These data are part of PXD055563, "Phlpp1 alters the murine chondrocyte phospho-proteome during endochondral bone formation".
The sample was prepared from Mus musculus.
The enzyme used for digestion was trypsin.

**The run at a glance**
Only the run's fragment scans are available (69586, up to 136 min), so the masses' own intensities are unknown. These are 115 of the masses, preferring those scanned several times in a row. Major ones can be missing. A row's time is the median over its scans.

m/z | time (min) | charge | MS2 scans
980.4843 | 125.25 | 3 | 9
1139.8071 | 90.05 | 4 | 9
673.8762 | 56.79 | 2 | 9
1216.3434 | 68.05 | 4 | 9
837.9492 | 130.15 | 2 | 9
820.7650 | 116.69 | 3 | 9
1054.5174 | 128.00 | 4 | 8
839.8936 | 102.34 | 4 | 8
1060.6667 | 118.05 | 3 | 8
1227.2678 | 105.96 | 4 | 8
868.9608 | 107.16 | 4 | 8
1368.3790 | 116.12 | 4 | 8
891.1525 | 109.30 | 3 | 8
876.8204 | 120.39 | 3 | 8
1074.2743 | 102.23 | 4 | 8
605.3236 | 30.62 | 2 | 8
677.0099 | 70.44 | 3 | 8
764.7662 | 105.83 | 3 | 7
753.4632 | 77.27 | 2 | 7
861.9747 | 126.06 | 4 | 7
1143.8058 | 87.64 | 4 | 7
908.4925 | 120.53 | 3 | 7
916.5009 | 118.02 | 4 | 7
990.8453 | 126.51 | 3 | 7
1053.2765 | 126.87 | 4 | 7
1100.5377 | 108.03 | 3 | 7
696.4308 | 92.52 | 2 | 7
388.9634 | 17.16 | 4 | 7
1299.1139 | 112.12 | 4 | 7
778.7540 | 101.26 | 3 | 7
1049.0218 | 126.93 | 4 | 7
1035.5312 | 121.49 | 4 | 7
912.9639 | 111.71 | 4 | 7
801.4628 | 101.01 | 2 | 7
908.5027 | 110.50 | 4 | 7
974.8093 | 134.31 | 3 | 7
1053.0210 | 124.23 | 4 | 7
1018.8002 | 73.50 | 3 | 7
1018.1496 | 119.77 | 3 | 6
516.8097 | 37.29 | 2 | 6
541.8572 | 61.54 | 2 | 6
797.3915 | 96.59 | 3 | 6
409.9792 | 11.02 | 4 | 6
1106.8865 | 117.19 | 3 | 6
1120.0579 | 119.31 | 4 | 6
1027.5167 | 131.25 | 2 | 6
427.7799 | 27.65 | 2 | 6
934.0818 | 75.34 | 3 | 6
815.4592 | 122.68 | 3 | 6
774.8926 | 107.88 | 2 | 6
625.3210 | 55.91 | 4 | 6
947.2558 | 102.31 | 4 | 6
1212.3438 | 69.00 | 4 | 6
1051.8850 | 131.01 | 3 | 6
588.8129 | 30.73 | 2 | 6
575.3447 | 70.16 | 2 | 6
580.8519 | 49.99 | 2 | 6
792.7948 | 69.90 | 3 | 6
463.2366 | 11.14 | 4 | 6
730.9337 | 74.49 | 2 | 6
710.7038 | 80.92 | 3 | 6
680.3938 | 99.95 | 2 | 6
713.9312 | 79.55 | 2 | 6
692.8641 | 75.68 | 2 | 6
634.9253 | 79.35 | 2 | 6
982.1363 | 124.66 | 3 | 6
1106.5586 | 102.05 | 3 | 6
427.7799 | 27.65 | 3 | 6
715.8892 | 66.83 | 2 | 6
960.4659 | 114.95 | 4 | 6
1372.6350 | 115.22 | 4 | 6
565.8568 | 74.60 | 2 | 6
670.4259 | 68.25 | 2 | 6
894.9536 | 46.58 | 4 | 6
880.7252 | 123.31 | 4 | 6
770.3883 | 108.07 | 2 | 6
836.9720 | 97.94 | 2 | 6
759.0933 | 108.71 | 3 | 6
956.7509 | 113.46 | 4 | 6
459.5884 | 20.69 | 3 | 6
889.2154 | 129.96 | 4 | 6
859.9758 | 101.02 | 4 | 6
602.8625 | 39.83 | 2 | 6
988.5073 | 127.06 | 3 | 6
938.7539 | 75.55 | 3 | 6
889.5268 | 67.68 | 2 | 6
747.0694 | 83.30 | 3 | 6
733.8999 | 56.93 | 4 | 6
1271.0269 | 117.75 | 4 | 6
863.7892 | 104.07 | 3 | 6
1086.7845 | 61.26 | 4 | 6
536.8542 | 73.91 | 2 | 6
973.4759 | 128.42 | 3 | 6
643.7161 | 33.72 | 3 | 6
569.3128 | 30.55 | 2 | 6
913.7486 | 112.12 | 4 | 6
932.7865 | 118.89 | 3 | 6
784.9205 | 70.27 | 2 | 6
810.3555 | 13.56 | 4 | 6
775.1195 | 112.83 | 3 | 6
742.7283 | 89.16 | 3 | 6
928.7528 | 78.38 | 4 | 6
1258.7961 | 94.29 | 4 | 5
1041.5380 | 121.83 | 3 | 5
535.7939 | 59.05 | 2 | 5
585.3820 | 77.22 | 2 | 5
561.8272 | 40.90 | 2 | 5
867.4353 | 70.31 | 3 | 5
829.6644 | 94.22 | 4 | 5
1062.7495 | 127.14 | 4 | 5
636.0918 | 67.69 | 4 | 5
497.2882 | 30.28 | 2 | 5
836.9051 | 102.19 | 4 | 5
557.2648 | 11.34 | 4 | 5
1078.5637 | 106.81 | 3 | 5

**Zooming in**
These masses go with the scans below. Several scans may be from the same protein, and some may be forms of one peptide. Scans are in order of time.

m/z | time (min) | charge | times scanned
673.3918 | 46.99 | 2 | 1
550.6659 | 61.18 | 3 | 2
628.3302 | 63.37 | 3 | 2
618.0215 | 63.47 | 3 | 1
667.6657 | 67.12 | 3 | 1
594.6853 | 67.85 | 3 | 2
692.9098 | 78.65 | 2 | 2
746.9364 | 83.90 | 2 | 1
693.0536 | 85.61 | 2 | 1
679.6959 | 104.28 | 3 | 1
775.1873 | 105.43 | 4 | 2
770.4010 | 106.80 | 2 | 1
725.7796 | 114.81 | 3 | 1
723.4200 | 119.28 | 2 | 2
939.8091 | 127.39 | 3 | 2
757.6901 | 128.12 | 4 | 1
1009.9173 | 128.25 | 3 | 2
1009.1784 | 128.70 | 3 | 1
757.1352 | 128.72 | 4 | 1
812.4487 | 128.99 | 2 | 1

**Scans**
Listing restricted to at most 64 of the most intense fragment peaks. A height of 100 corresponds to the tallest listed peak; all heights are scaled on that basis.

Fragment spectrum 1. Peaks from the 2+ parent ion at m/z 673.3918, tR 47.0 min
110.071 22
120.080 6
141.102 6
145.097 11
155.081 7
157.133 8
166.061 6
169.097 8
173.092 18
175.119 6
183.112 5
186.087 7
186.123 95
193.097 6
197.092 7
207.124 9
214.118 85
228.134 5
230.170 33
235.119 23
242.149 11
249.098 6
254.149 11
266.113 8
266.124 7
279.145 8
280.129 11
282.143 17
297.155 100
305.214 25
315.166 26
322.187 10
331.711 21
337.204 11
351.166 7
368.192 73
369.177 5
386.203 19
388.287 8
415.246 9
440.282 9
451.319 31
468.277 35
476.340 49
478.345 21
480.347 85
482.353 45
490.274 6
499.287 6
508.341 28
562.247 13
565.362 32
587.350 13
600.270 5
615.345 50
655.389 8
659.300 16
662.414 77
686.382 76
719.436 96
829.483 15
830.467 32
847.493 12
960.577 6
Candidates:
1. NVTAIQGPGGK(tmtpro) (0.99)
Protein: Isocitrate dehydrogenase [NAD] subunit alpha, mitochondrial (Idh3a, Q9D6R2)
Identified fragments: 451.319 is y1, 508.341 is y2, 565.362 is y3, 662.414 is y4, 719.436 is y5, 847.493 is y6, 960.577 is y7, 214.118 is b2, 315.166 is b3, 386.203 is b4, 499.287 is b5, 830.467 is y6-17, 197.092 is b2-17, 297.155 is b3-18, 368.192 is b4-18, 369.177 is b4-17, 186.123 is a2, 145.097 is int(TA-28), 155.081 is int(GP), 173.092 is int(TA), 186.087 is int(QG), 242.149 is int(IQ), 305.214 is whole tag

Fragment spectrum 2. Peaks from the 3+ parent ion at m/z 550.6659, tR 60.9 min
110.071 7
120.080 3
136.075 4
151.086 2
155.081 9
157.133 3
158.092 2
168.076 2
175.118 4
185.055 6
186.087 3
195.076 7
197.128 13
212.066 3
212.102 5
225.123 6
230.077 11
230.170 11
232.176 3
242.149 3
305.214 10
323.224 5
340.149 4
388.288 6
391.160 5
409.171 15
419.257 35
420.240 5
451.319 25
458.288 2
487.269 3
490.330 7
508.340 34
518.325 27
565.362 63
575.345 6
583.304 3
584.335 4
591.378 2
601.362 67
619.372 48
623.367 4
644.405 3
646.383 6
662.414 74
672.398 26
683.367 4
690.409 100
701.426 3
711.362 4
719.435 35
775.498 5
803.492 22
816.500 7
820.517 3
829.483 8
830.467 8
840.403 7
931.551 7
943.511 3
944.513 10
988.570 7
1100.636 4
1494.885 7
Against scan 1, this peptide measures about 304.21 Da heavier. Shared peaks include that scan's y1, y2, y3, y4 and y5. Moved by the same mass: scan 1's b2 to 518.325, b3 to 619.372, b4 to 690.409, b5 to 803.492.
Candidates:
1. (tmtpro)-NVTAIQGPGGK(tmtpro) (0.99)
Protein: Isocitrate dehydrogenase [NAD] subunit alpha, mitochondrial (Idh3a, Q9D6R2)
Identified fragments: 451.319 is y1, 508.340 is y2, 565.362 is y3, 662.414 is y4, 719.435 is y5, 419.257 is b1, 518.325 is b2, 619.372 is b3, 690.409 is b4, 803.492 is b5, 931.551 is b6, 988.570 is b7, 644.405 is y4-18, 830.467 is y6-17, 601.362 is b3-18, 672.398 is b4-18, 490.330 is a2, 591.378 is a3, 775.498 is a5, 155.081 is int(GP), 158.092 is int(QG-28), 186.087 is int(QG), 212.102 is int(GPG), 242.149 is int(IQ), 305.214 is whole tag

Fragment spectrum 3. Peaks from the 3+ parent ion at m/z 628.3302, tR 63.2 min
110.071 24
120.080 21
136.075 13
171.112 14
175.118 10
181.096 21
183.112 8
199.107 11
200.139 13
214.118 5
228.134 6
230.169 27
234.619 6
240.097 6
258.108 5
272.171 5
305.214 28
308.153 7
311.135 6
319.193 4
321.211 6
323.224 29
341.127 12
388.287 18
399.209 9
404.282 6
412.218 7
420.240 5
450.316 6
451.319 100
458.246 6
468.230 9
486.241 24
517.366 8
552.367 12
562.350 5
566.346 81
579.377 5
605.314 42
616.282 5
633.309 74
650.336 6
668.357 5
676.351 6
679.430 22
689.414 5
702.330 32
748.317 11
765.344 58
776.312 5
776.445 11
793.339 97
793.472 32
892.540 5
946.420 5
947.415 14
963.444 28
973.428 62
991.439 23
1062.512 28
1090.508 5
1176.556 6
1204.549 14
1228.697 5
Candidates:
1. RNQSFC(cam)PTVNLDK(tmtpro) (0.99)
Protein: Large ribosomal subunit protein uL15 (Rpl27a, P14115)
Identified fragments: 451.319 is y1, 566.346 is y2, 679.430 is y3, 793.472 is y4, 892.540 is y5, 399.209 is b3, 486.241 is b4, 633.309 is b5, 793.339 is b6, 991.439 is b8, 1090.508 is b9, 1204.549 is b10, 776.445 is y4-17, 468.230 is b4-18, 234.619 is b4-18^2+, 616.282 is b5-17, 308.153 is b5-18^2+, 776.312 is b6-17, 973.428 is b8-18, 458.246 is a4, 605.314 is a5, 765.344 is a6, 963.444 is a8, 1062.512 is a9, 1176.556 is a10, 171.112 is int(PT-28), 181.096 is int(PT-18), 199.107 is int(PT), 200.139 is int(NL-28), 214.118 is int(VN), 228.134 is int(NL), 412.218 is int(PTVN), 120.080 is F immonium, 305.214 is whole tag

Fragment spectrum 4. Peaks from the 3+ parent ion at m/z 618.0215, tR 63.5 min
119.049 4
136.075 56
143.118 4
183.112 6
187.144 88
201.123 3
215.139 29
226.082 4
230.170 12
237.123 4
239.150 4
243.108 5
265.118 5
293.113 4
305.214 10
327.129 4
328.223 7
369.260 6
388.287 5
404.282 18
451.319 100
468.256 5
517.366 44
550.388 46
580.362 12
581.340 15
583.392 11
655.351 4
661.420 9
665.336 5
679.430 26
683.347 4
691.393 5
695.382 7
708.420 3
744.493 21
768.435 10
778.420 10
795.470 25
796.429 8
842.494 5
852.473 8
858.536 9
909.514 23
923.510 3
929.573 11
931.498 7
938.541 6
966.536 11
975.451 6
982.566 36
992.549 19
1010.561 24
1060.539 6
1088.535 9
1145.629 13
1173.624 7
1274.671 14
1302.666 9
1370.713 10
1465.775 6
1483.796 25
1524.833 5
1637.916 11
Candidates: no confident match

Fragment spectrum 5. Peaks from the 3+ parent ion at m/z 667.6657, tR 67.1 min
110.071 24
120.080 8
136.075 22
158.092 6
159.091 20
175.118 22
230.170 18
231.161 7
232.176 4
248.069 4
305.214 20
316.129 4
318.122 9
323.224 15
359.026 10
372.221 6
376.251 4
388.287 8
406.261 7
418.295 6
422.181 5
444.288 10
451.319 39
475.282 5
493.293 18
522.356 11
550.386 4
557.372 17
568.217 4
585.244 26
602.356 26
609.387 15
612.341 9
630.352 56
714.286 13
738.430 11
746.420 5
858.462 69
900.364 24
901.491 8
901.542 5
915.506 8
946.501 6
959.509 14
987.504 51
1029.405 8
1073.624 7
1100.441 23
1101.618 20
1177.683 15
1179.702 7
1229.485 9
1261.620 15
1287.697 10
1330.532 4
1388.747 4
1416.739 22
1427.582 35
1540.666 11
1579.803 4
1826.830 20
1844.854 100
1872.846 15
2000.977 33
Candidates:
1. (tmtpro)-RLPTEAEWEYSC(cam)R (0.99)
Protein: Formylglycine-generating enzyme (Sumf1, Q8R0F3)
Identified fragments: 175.118 is y1, 422.181 is y3, 585.244 is y4, 714.286 is y5, 900.364 is y6, 1029.405 is y7, 1100.441 is y8, 1229.485 is y9, 1330.532 is y10, 1427.582 is y11, 1540.666 is y12, 231.161 is b1^2+, 901.542 is b5, 1101.618 is b7, 1287.697 is b8, 1416.739 is b9, 1579.803 is b10, 158.092 is y1-17, 318.122 is y2-17, 568.217 is y4-17, 557.372 is b2-17, 1073.624 is a7, 1388.747 is a9, 2000.977 is prec, 136.075 is Y immonium, 159.091 is W immonium, 305.214 is whole tag

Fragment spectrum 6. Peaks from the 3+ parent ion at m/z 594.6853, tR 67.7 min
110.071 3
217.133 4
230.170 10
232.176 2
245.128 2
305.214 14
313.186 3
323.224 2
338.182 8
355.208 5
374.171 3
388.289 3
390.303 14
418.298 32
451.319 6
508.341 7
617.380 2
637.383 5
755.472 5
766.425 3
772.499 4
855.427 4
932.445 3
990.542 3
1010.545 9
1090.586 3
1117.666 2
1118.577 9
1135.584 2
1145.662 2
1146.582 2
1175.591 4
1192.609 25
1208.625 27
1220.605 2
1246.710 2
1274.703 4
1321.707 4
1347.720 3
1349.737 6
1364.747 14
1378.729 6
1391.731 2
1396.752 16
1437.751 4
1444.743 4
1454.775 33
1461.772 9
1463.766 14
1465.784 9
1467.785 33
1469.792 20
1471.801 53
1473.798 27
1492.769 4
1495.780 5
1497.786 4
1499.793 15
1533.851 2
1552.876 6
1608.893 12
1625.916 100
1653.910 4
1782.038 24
Candidates:
1. (tmtpro)-IPTRPFEEGK(tmtpro) (0.99)
Protein: Golgi reassembly-stacking protein 2 (Gorasp2, Q99JX3)
Identified fragments: 451.319 is y1, 508.341 is y2, 637.383 is y3, 766.425 is y4, 1010.545 is y6, 1364.747 is y9, 418.298 is b1, 772.499 is b4, 1145.662 is b7, 1274.703 is b8, 1347.720 is y9-17, 755.472 is b4-17, 390.303 is a1, 1117.666 is a7, 1246.710 is a8, 1782.038 is prec, 305.214 is whole tag

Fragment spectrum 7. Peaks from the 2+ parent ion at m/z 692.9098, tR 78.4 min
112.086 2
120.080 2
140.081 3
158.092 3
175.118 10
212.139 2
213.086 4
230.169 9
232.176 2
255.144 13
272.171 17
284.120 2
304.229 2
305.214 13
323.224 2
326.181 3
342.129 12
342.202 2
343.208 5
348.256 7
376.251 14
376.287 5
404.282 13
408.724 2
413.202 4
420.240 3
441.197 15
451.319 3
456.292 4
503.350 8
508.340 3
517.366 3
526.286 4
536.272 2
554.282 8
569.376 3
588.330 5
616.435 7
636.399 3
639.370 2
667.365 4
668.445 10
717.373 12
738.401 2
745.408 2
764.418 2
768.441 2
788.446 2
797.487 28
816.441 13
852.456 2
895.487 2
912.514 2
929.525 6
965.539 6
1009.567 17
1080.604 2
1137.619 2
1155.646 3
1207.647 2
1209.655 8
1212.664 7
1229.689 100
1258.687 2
Candidates:
1. (tmtpro)-APDEVLLAPR (0.99)
Protein: Adenosine 3'-phospho 5'-phosphosulfate transporter 1 (Slc35b2, Q91ZN5)
Identified fragments: 175.118 is y1, 272.171 is y2, 343.208 is y3, 456.292 is y4, 569.376 is y5, 668.445 is y6, 797.487 is y7, 912.514 is y8, 1009.567 is y9, 376.251 is b1, 588.330 is b3, 717.373 is b4, 816.441 is b5, 929.525 is b6, 158.092 is y1-17, 255.144 is y2-17, 326.181 is y3-17, 895.487 is y8-17, 348.256 is a1, 788.446 is a5, 342.129 is int(PDE), 342.202 is int(EVL), 441.197 is int(PDEV), 554.282 is int(PDEVL), 667.365 is int(PDEVLL), 112.086 is R-17 immonium, 305.214 is whole tag

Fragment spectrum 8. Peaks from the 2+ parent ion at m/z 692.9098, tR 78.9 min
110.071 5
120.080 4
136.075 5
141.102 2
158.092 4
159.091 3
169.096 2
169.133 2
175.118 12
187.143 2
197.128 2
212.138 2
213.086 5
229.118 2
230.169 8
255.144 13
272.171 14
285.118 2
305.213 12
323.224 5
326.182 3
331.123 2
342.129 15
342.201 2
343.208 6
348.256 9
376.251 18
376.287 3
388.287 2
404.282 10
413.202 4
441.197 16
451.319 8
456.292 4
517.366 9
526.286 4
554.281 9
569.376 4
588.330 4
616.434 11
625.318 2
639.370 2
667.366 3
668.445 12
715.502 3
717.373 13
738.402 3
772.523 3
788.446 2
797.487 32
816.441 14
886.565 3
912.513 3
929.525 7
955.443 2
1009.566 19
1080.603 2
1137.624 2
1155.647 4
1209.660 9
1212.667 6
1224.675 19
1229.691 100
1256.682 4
Same precursor as scan 7. Recurring here: scan 7's y2, y3, y4, y5, y6, y7, y8 and y9.
Candidates:
1. (tmtpro)-APDEVLLAPR (0.99)
Protein: Adenosine 3'-phospho 5'-phosphosulfate transporter 1 (Slc35b2, Q91ZN5)
Identified fragments: 175.118 is y1, 272.171 is y2, 343.208 is y3, 456.292 is y4, 569.376 is y5, 668.445 is y6, 797.487 is y7, 912.513 is y8, 1009.566 is y9, 376.251 is b1, 588.330 is b3, 717.373 is b4, 816.441 is b5, 929.525 is b6, 158.092 is y1-17, 255.144 is y2-17, 326.182 is y3-17, 348.256 is a1, 788.446 is a5, 342.129 is int(PDE), 342.201 is int(EVL), 441.197 is int(PDEV), 554.281 is int(PDEVL), 667.366 is int(PDEVLL), 305.213 is whole tag

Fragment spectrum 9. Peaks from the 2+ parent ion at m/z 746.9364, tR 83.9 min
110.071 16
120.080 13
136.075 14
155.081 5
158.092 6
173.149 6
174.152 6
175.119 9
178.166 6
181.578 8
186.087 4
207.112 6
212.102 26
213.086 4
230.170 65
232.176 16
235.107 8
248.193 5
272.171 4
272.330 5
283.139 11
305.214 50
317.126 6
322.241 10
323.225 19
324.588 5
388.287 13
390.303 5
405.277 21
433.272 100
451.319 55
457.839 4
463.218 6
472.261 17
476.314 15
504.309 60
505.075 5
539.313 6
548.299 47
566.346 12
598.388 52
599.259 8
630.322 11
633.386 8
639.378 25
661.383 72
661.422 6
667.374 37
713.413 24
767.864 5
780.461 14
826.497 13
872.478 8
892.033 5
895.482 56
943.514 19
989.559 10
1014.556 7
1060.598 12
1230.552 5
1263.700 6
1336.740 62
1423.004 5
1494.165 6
Candidates:
1. (tmtpro)-QAYLDFK(tmtpro) (0.99)
Protein: DnaJ homolog subfamily C member 9 (Dnajc9, Q91WN1)
Identified fragments: 451.319 is y1, 598.388 is y2, 713.413 is y3, 826.497 is y4, 989.559 is y5, 1060.598 is y6, 433.272 is b1, 504.309 is b2, 667.374 is b3, 780.461 is b4, 895.482 is b5, 405.277 is a1, 476.314 is a2, 639.378 is a3, 207.112 is int(AY-28), 235.107 is int(AY), 463.218 is int(AYLD), 120.080 is F immonium, 136.075 is Y immonium, 305.214 is whole tag

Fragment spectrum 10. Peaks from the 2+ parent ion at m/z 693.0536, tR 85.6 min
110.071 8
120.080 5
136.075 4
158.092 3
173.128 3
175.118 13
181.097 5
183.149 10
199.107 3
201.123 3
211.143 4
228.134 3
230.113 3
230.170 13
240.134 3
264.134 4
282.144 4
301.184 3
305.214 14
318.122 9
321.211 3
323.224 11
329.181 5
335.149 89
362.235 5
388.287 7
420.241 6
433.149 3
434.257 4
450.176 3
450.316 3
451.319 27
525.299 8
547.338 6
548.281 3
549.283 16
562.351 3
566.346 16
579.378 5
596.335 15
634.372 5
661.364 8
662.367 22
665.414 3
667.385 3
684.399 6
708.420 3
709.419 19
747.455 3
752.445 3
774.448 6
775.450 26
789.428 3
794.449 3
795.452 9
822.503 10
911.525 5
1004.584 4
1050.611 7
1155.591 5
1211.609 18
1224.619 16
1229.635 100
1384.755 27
Candidates: not identified
Several fragments fit a peptide of similar m/z: (tmtpro)-GYALLIDC(cam)R/2 at m/z 692.88, with 175.118 is y1, 335.149 is y2, 450.176 is y3, 525.299 is b2, 596.335 is b3, 709.419 is b4, 789.428 is y6, 822.503 is b5, 1050.611 is b7

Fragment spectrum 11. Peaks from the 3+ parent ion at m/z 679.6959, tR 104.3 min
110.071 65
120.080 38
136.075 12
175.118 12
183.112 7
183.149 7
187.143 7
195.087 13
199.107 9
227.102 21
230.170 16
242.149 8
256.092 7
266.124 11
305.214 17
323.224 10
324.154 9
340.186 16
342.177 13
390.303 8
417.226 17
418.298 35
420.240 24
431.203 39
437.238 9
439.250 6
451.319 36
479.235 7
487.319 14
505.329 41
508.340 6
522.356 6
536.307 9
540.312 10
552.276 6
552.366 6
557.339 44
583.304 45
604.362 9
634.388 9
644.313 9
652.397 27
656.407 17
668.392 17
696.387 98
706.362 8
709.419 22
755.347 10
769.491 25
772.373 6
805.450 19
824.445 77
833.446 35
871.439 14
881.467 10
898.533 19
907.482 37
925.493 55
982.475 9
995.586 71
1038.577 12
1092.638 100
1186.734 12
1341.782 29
Candidates:
1. (tmtpro)-LSFGDTLQVQNVHGAF (0.99)
Protein: Endoplasmic reticulum-Golgi intermediate compartment protein 1 (Ergic1, Q9DC16)
Identified fragments: 431.203 is y4, 644.313 is y6, 772.373 is y7, 871.439 is y8, 418.298 is b1, 505.329 is b2, 652.397 is b3, 709.419 is b4, 824.445 is b5, 925.493 is b6, 1038.577 is b7, 755.347 is y7-17, 982.475 is y9-17, 487.319 is b2-18, 634.388 is b3-18, 907.482 is b6-18, 390.303 is a1, 266.124 is int(HGA), 342.177 is int(VQN), 479.235 is int(QNVH), 110.071 is H immonium, 120.080 is F immonium, 305.214 is whole tag

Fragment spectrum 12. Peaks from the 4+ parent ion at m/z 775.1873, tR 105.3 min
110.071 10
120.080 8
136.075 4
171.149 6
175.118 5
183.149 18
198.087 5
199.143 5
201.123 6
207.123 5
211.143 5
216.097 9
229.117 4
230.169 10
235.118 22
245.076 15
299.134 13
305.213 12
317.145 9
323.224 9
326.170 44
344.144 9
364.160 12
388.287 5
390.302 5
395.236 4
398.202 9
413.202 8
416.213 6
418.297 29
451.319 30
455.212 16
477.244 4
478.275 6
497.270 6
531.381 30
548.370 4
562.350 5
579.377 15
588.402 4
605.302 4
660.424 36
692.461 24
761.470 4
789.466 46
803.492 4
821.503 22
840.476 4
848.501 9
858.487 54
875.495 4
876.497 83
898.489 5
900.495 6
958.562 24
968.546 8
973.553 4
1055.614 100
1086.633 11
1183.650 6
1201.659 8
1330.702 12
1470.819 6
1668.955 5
Candidates:
1. (tmtpro)-LIEESPIDEVVVTNTVPHELQK(tmtpro) (0.99)
Protein: Phosphoribosyl pyrophosphate synthase-associated protein 1 (Prpsap1, Q9D0M1)
Identified fragments: 451.319 is y1, 579.377 is y2, 692.461 is y3, 821.503 is y4, 958.562 is y5, 1055.614 is y6, 1470.819 is y10, 1668.955 is y12, 418.297 is b1, 531.381 is b2, 660.424 is b3, 789.466 is b4, 876.497 is b5, 973.553 is b6, 1086.633 is b7, 1201.659 is b8, 1330.702 is b9, 562.350 is y2-17, 803.492 is y4-18, 858.487 is b5-18, 1183.650 is b8-18, 390.302 is a1, 761.470 is a4, 848.501 is a5, 171.149 is int(VV-28), 183.149 is int(PI-28), 198.087 is int(TN-18), 199.143 is int(VV), 201.123 is int(VT), 207.123 is int(PH-28), 211.143 is int(PI), 216.097 is int(TN), 229.117 is int(ID), 235.118 is int(PH), 245.076 is int(DE), 299.134 is int(TNT-18), 317.145 is int(TNT), 326.170 is int(PID), 344.144 is int(DEV), 364.160 is int(PHE), 413.202 is int(SPID), 416.213 is int(VTNT), 455.212 is int(PIDE), 477.244 is int(PHEL), 605.302 is int(PHELQ), 110.071 is H immonium, 305.213 is whole tag

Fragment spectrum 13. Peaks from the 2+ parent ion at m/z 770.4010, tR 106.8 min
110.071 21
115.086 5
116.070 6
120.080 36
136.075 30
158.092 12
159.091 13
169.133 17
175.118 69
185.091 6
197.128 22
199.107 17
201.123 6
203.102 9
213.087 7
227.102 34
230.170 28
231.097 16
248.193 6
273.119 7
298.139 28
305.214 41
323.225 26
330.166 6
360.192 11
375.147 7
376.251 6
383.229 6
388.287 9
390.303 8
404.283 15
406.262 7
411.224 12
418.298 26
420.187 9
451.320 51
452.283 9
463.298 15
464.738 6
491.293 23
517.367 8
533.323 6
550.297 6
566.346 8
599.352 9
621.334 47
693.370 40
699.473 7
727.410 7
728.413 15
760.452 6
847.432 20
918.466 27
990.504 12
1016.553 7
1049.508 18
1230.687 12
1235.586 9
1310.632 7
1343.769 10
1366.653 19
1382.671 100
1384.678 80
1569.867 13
Candidates:
1. (tmtpro)-WMAPEALFDR (0.99)
Protein: Fibroblast growth factor receptor 3 (Fgfr3, Q61851) (or a close relative)
Identified fragments: 175.118 is y1, 550.297 is y4, 621.334 is y5, 847.432 is y7, 918.466 is y8, 1049.508 is y9, 491.293 is b1, 693.370 is b3, 990.504 is b6, 158.092 is y1-17, 273.119 is y2-17, 420.187 is y3-17, 463.298 is a1, 298.139 is int(APE), 411.224 is int(PEAL), 120.080 is F immonium, 159.091 is W immonium, 305.214 is whole tag

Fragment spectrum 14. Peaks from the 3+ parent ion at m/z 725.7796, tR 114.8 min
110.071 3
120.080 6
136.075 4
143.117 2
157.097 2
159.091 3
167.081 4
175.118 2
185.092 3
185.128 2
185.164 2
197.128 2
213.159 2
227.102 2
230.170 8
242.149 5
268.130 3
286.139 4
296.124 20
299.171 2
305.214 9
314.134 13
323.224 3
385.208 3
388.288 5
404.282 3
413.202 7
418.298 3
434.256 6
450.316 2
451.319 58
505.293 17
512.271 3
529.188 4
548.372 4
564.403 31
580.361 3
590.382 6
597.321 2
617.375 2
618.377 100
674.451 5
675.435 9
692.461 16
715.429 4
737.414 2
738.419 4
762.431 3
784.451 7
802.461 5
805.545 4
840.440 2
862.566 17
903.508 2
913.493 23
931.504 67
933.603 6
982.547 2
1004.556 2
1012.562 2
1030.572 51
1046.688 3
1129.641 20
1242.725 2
Candidates:
1. (tmtpro)-EAIPSEVVLAGIQLK(tmtpro) (0.99)
Protein: Beta-gamma crystallin domain containing 3 (Crybg3, A0A338P6N4)
Identified fragments: 451.319 is y1, 564.403 is y2, 692.461 is y3, 805.545 is y4, 862.566 is y5, 933.603 is y6, 1046.688 is y7, 434.256 is b1, 505.293 is b2, 618.377 is b3, 715.429 is b4, 802.461 is b5, 931.504 is b6, 1030.572 is b7, 1129.641 is b8, 1242.725 is b9, 674.451 is y3-18, 675.435 is y3-17, 784.451 is b5-18, 913.493 is b6-18, 1012.562 is b7-18, 590.382 is a3, 903.508 is a6, 157.097 is int(PS-28), 167.081 is int(PS-18), 185.092 is int(PS), 185.128 is int(AI), 185.164 is int(VL-28), 213.159 is int(VL), 242.149 is int(IQ), 296.124 is int(PSE-18), 299.171 is int(GIQ), 314.134 is int(PSE), 413.202 is int(PSEV), 512.271 is int(PSEVV), 305.214 is whole tag

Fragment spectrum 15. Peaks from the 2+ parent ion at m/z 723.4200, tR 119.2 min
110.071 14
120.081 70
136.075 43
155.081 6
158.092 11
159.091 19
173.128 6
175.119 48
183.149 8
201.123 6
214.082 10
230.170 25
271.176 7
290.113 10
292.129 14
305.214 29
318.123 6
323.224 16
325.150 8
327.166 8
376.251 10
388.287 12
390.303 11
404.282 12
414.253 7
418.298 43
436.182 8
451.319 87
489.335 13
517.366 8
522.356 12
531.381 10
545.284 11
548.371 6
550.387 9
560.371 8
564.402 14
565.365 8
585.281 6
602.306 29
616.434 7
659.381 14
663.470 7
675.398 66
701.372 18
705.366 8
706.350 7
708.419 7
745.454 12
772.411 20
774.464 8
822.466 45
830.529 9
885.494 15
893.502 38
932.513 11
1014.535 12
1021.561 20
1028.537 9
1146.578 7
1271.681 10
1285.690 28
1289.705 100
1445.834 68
Candidates:
1. (tmtpro)-LFTYLESLR (0.90)
Protein: Protein diaphanous homolog 3 (Diaph3, Q9Z207)
Identified fragments: 175.119 is y1, 1028.537 is y8, 418.298 is b1, 565.365 is b2, 158.092 is y1-17, 271.176 is y2-17, 390.303 is a1, 1445.834 is prec, 120.081 is F immonium, 136.075 is Y immonium, 305.214 is whole tag
Likely co-fragmented peptide: (tmtpro)-LAADFAQMELAVGPLC(cam)R/3 at m/z 722.72, with 489.335 is b2, 545.284 is y4, 560.371 is b3, 602.306 is y5, 675.398 is b4, 701.372 is y6, 772.411 is y7, 822.466 is b5, 885.494 is y8, 893.502 is b6, 1014.535 is y9, 1021.561 is b7

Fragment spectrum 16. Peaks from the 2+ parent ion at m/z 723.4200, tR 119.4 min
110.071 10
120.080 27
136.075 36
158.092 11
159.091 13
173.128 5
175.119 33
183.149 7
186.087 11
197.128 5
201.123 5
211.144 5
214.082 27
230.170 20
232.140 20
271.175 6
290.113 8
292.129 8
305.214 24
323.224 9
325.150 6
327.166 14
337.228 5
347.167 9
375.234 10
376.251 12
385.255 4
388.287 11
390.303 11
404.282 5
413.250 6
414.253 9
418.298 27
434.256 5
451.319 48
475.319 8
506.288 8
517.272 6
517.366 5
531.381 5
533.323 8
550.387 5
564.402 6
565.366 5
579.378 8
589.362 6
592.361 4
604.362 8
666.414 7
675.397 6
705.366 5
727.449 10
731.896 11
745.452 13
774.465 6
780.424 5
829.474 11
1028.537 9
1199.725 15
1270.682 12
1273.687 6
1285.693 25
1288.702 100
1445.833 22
The same precursor as scan 15 and at about the same time. The peaks in common include that scan's b1, b2, y1 and y8.
Candidates:
1. (tmtpro)-LFTYLESLR (0.99)
Protein: Protein diaphanous homolog 3 (Diaph3, Q9Z207)
Identified fragments: 175.119 is y1, 375.234 is y3, 780.424 is y6, 1028.537 is y8, 418.298 is b1, 565.366 is b2, 666.414 is b3, 829.474 is b4, 158.092 is y1-17, 271.175 is y2-17, 390.303 is a1, 1445.833 is prec, 120.080 is F immonium, 136.075 is Y immonium, 305.214 is whole tag

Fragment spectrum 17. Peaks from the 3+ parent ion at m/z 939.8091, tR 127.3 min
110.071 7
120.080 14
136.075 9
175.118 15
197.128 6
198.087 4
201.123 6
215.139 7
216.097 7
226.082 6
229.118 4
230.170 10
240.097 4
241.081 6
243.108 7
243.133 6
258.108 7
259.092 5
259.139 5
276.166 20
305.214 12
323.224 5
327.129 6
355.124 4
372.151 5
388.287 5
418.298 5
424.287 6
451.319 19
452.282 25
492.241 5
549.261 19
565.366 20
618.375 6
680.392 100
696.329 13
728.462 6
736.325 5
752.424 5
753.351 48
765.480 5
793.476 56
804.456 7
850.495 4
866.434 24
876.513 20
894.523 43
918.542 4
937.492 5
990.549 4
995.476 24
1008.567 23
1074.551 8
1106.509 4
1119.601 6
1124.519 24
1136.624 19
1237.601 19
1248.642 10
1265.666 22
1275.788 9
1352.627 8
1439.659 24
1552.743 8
Candidates:
1. (tmtpro)-FIDITNQEISDLEEIGFGSETR (0.99)
Protein: Beta-gamma crystallin domain containing 3 (Crybg3, A0A338P6N4)
Identified fragments: 175.118 is y1, 276.166 is y2, 492.241 is y4, 549.261 is y5, 696.329 is y6, 753.351 is y7, 866.434 is y8, 995.476 is y9, 1124.519 is y10, 1237.601 is y11, 1352.627 is y12, 1439.659 is y13, 1552.743 is y14, 452.282 is b1, 565.366 is b2, 680.392 is b3, 793.476 is b4, 894.523 is b5, 1008.567 is b6, 1136.624 is b7, 1265.666 is b8, 259.139 is y2-17, 736.325 is y7-17, 1106.509 is y10-18, 876.513 is b5-18, 990.549 is b6-18, 1119.601 is b7-17, 1248.642 is b8-17, 424.287 is a1, 765.480 is a4, 197.128 is int(IT-18), 198.087 is int(TN-18), 201.123 is int(IS), 215.139 is int(IT), 216.097 is int(TN), 229.118 is int(ID), 240.097 is int(QE-18), 241.081 is int(EE-18), 243.108 is int(NQ), 243.133 is int(EI), 258.108 is int(QE), 259.092 is int(EE), 372.151 is int(NQE), 120.080 is F immonium, 305.214 is whole tag

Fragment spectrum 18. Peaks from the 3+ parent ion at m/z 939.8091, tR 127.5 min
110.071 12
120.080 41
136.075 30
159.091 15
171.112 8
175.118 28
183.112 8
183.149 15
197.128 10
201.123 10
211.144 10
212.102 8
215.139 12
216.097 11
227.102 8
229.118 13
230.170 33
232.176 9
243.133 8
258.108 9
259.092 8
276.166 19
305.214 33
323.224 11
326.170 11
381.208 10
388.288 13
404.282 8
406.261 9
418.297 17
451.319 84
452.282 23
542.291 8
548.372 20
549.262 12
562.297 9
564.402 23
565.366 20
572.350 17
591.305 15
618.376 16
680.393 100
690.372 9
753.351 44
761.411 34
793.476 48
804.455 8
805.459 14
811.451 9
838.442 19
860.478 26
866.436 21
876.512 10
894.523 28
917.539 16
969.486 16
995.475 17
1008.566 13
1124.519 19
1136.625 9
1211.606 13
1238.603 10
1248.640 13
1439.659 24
Same precursor as scan 17 and at about the same time. The peaks in common include scan 17's y1, y2, y5, y7, y8, y9, y10 and y13.
Candidates:
1. (tmtpro)-FIDITNQEISDLEEIGFGSETR (0.99)
Protein: Beta-gamma crystallin domain containing 3 (Crybg3, A0A338P6N4)
Identified fragments: 175.118 is y1, 276.166 is y2, 549.262 is y5, 753.351 is y7, 866.436 is y8, 995.475 is y9, 1124.519 is y10, 1439.659 is y13, 452.282 is b1, 565.366 is b2, 680.393 is b3, 793.476 is b4, 894.523 is b5, 1008.566 is b6, 1136.625 is b7, 876.512 is b5-18, 1248.640 is b8-17, 171.112 is int(IG), 183.112 is int(IS-18), 197.128 is int(IT-18), 201.123 is int(IS), 215.139 is int(IT), 216.097 is int(TN), 229.118 is int(ID), 243.133 is int(EI), 258.108 is int(QE), 259.092 is int(EE), 120.080 is F immonium, 305.214 is whole tag
Likely co-fragmented peptide: (tmtpro)-GDNVAVIGEIDEETDSALDLGNIR/3 at m/z 940.48, with 572.350 is y5, 591.305 is b3, 690.372 is b4, 761.411 is b5, 860.478 is b6

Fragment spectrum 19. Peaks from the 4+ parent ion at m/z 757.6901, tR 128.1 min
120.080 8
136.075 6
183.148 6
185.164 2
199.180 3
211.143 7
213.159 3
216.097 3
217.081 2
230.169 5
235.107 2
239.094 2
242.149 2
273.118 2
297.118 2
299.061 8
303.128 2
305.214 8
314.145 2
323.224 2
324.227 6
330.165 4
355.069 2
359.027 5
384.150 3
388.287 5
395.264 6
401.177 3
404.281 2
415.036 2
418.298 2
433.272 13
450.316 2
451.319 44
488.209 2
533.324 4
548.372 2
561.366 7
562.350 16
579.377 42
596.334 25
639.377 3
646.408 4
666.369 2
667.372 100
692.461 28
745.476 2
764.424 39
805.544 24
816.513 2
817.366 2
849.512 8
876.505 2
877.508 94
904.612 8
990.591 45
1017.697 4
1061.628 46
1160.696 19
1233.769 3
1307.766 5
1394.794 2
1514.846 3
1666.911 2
Candidates:
1. (tmtpro)-QYAPLLAVFSSQGQSELVLLQK(tmtpro) (0.99)
Protein: eIF5-mimic protein 1 (Bzw2, Q91VK1)
Identified fragments: 451.319 is y1, 579.377 is y2, 692.461 is y3, 805.544 is y4, 904.612 is y5, 1017.697 is y6, 1233.769 is y8, 433.272 is b1, 596.334 is b2, 667.372 is b3, 764.424 is b4, 877.508 is b5, 990.591 is b6, 1061.628 is b7, 1160.696 is b8, 1307.766 is b9, 1394.794 is b10, 1666.911 is b13, 561.366 is y2-18, 562.350 is y2-17, 639.377 is a3, 849.512 is a5, 183.148 is int(PL-28), 185.164 is int(LV-28), 211.143 is int(PL), 213.159 is int(LV), 216.097 is int(SQ), 217.081 is int(SE), 235.107 is int(YA), 242.149 is int(LQ), 273.118 is int(SQG), 303.128 is int(SSQ), 314.145 is int(QGQ), 324.227 is int(PLL), 330.165 is int(SEL), 395.264 is int(APLL), 401.177 is int(SQGQ), 120.080 is F immonium, 136.075 is Y immonium, 305.214 is whole tag

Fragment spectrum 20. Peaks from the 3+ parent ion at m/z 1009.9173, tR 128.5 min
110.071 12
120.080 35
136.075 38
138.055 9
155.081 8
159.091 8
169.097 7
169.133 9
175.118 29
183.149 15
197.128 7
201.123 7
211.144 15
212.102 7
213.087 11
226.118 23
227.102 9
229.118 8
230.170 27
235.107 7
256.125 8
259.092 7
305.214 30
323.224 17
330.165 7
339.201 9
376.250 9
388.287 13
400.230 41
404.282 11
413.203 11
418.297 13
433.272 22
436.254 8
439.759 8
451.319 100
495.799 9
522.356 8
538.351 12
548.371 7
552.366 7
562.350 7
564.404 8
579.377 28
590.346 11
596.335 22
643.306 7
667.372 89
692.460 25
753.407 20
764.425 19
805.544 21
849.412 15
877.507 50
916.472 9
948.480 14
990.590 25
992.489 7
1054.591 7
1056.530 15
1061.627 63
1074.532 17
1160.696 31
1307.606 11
Same neutral mass as scan 19, in a different charge state and at about the same time. Recurring here: scan 19's b5, b6, b7, b8, y1, y2, y3 and y4.
Candidates:
1. (tmtpro)-QYAPLLAVFSSQGQSELVLLQK(tmtpro) (0.99)
Protein: eIF5-mimic protein 1 (Bzw2, Q91VK1)
Identified fragments: 451.319 is y1, 579.377 is y2, 692.460 is y3, 805.544 is y4, 433.272 is b1, 596.335 is b2, 667.372 is b3, 764.425 is b4, 877.507 is b5, 990.590 is b6, 1061.627 is b7, 1160.696 is b8, 562.350 is y2-17, 169.097 is int(AP), 183.149 is int(PL-28), 211.144 is int(PL), 235.107 is int(YA), 330.165 is int(SEL), 120.080 is F immonium, 136.075 is Y immonium, 305.214 is whole tag

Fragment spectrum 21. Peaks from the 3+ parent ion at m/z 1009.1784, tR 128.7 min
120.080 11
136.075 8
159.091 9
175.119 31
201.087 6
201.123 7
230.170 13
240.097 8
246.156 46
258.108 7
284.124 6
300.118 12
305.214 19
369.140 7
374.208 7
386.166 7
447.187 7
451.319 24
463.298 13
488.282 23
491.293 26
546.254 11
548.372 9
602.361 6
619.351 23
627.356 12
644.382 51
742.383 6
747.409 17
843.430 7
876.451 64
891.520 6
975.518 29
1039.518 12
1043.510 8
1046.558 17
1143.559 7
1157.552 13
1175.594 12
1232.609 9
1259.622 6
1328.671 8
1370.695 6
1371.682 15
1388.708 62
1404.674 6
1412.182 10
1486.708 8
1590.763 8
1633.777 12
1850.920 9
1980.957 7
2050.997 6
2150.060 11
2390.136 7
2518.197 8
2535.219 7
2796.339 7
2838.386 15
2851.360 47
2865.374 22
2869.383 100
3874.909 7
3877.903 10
Candidates:
1. (tmtpro)-WQQEVAETVFDTINAETDRLEAR (0.99)
Protein: Beta-adrenergic receptor kinase 1 (Grk2, Q99MK8)
Identified fragments: 175.119 is y1, 246.156 is y2, 488.282 is y4, 644.382 is y5, 1388.708 is y12, 1850.920 is y16, 2050.997 is y18, 2150.060 is y19, 2535.219 is y22, 491.293 is b1, 619.351 is b2, 747.409 is b3, 876.451 is b4, 975.518 is b5, 1046.558 is b6, 1175.594 is b7, 627.356 is y5-17, 742.383 is y6-17, 843.430 is y7-17, 1043.510 is y9-17, 1157.552 is y10-17, 1370.695 is y12-18, 1371.682 is y12-17, 1486.708 is y13-17, 1633.777 is y14-17, 2390.136 is y21-17, 2518.197 is y22-17, 1259.622 is b8-17, 463.298 is a1, 201.087 is int(AE), 201.123 is int(TV), 240.097 is int(QE-18), 258.108 is int(QE), 386.166 is int(QQE), 120.080 is F immonium, 159.091 is W immonium, 305.214 is whole tag

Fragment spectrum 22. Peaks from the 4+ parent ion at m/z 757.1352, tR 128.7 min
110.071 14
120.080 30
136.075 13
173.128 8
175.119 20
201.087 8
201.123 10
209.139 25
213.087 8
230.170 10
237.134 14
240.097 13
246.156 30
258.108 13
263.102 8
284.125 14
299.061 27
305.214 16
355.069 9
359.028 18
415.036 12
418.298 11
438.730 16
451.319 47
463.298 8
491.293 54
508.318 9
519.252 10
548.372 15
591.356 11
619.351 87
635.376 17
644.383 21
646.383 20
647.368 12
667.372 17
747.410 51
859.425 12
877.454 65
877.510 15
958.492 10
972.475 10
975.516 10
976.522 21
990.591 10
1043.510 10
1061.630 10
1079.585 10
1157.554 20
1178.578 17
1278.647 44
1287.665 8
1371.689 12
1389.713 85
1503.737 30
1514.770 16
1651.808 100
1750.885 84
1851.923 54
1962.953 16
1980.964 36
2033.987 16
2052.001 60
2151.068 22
The same neutral mass as scan 21, at another charge and at about the same time. Recurring here: scan 21's b1, b2, b3, b5, y1, y2 and y5.
Candidates:
1. (tmtpro)-WQQEVAETVFDTINAETDRLEAR (0.90)
Protein: Beta-adrenergic receptor kinase 1 (Grk2, Q99MK8)
Identified fragments: 175.119 is y1, 246.156 is y2, 644.383 is y5, 1287.665 is y11, 1503.737 is y13, 491.293 is b1, 619.351 is b2, 747.410 is b3, 975.516 is b5, 972.475 is y8-17, 1043.510 is y9-17, 1157.554 is y10-17, 1371.689 is y12-17, 1962.953 is y17-17, 2033.987 is y18-17, 859.425 is b4-17, 958.492 is b5-17, 463.298 is a1, 591.356 is a2, 120.080 is F immonium, 305.214 is whole tag
Likely co-fragmented peptide: (tmtpro)-QYAPLLAVFSSQGQSELVLLQK(tmtpro)/4 at m/z 757.69, with 451.319 is y1, 667.372 is b3, 877.510 is b5, 990.591 is b6, 1061.630 is b7

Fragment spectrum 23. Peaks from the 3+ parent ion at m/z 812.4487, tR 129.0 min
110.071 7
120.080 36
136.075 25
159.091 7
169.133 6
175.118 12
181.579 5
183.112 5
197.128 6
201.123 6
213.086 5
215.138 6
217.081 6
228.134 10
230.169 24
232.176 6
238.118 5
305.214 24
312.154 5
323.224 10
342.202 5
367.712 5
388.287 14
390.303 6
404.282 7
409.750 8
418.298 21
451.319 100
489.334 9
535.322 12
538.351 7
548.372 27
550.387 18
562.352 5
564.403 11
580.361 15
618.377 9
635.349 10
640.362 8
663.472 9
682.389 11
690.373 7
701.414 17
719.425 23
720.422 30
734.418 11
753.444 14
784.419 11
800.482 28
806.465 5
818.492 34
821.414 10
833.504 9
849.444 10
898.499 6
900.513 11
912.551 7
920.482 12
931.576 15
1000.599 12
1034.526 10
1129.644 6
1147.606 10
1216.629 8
Candidates:
1. (tmtpro)-LAETVLSELN(deam)YLGM(ox)EK(tmtpro) (0.55)
2. (tmtpro)-LAETVLSELNYLGM(ox)EK(tmtpro) isolated at M+1 (0.35)
Deamidation and a 13C precursor both add about 1 Da.
Protein: Beta-gamma crystallin domain containing 3 (Crybg3, A0A338P6N4)
Identified fragments (top candidate): 451.319 is y1, 580.361 is y2, 784.419 is y4, 418.298 is b1, 489.334 is b2, 618.377 is b3, 719.425 is b4, 818.492 is b5, 931.576 is b6, 562.352 is y2-18, 720.422 is y4-64, 833.504 is y5-64, 701.414 is b4-18, 800.482 is b5-18, 1000.599 is b7-18, 1129.644 is b8-18, 390.303 is a1, 136.075 is Y immonium, 305.214 is whole tag

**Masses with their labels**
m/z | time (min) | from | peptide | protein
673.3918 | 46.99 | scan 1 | NVTAIQGPGGK(tmtpro) | Idh3a
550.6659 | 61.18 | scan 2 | (tmtpro)-NVTAIQGPGGK(tmtpro) | Idh3a
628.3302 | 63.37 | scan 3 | RNQSFC(cam)PTVNLDK(tmtpro) | Rpl27a
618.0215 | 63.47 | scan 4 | unassigned | -
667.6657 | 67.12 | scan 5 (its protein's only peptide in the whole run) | (tmtpro)-RLPTEAEWEYSC(cam)R | Sumf1 (rests on one peptide)
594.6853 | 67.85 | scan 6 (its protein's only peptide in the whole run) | (tmtpro)-IPTRPFEEGK(tmtpro) | Gorasp2 (rests on one peptide)
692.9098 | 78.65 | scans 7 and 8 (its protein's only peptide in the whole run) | (tmtpro)-APDEVLLAPR | Slc35b2 (rests on one peptide)
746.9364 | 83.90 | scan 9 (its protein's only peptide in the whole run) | (tmtpro)-QAYLDFK(tmtpro) | Dnajc9 (rests on one peptide)
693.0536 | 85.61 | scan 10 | unassigned | -
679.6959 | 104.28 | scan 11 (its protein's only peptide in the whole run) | (tmtpro)-LSFGDTLQVQNVHGAF | Ergic1 (rests on one peptide)
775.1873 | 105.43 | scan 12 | (tmtpro)-LIEESPIDEVVVTNTVPHELQK(tmtpro) | Prpsap1
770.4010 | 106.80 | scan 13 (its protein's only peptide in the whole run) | (tmtpro)-WMAPEALFDR | Fgfr3 (or a close relative) (rests on one peptide)
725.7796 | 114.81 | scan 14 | (tmtpro)-EAIPSEVVLAGIQLK(tmtpro) | Crybg3
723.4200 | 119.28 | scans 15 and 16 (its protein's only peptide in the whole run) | (tmtpro)-LFTYLESLR | Diaph3 (rests on one peptide)
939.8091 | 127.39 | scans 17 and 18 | (tmtpro)-FIDITNQEISDLEEIGFGSETR | Crybg3
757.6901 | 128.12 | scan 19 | (tmtpro)-QYAPLLAVFSSQGQSELVLLQK(tmtpro) | Bzw2
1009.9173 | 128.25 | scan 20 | (tmtpro)-QYAPLLAVFSSQGQSELVLLQK(tmtpro) | Bzw2
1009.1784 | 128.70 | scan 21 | (tmtpro)-WQQEVAETVFDTINAETDRLEAR | Grk2
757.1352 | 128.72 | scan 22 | (tmtpro)-WQQEVAETVFDTINAETDRLEAR | Grk2
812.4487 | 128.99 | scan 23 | (tmtpro)-LAETVLSELN(deam)YLGM(ox)EK(tmtpro) (uncertain) | Crybg3

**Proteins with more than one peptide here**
- Scans 14, 17, 18 and 23: 3 peptides of Beta-gamma crystallin domain containing 3 (Crybg3, A0A338P6N4). These scans cover residues 853-868, 1223-1237 and 2567-2588 of its 2952 residues.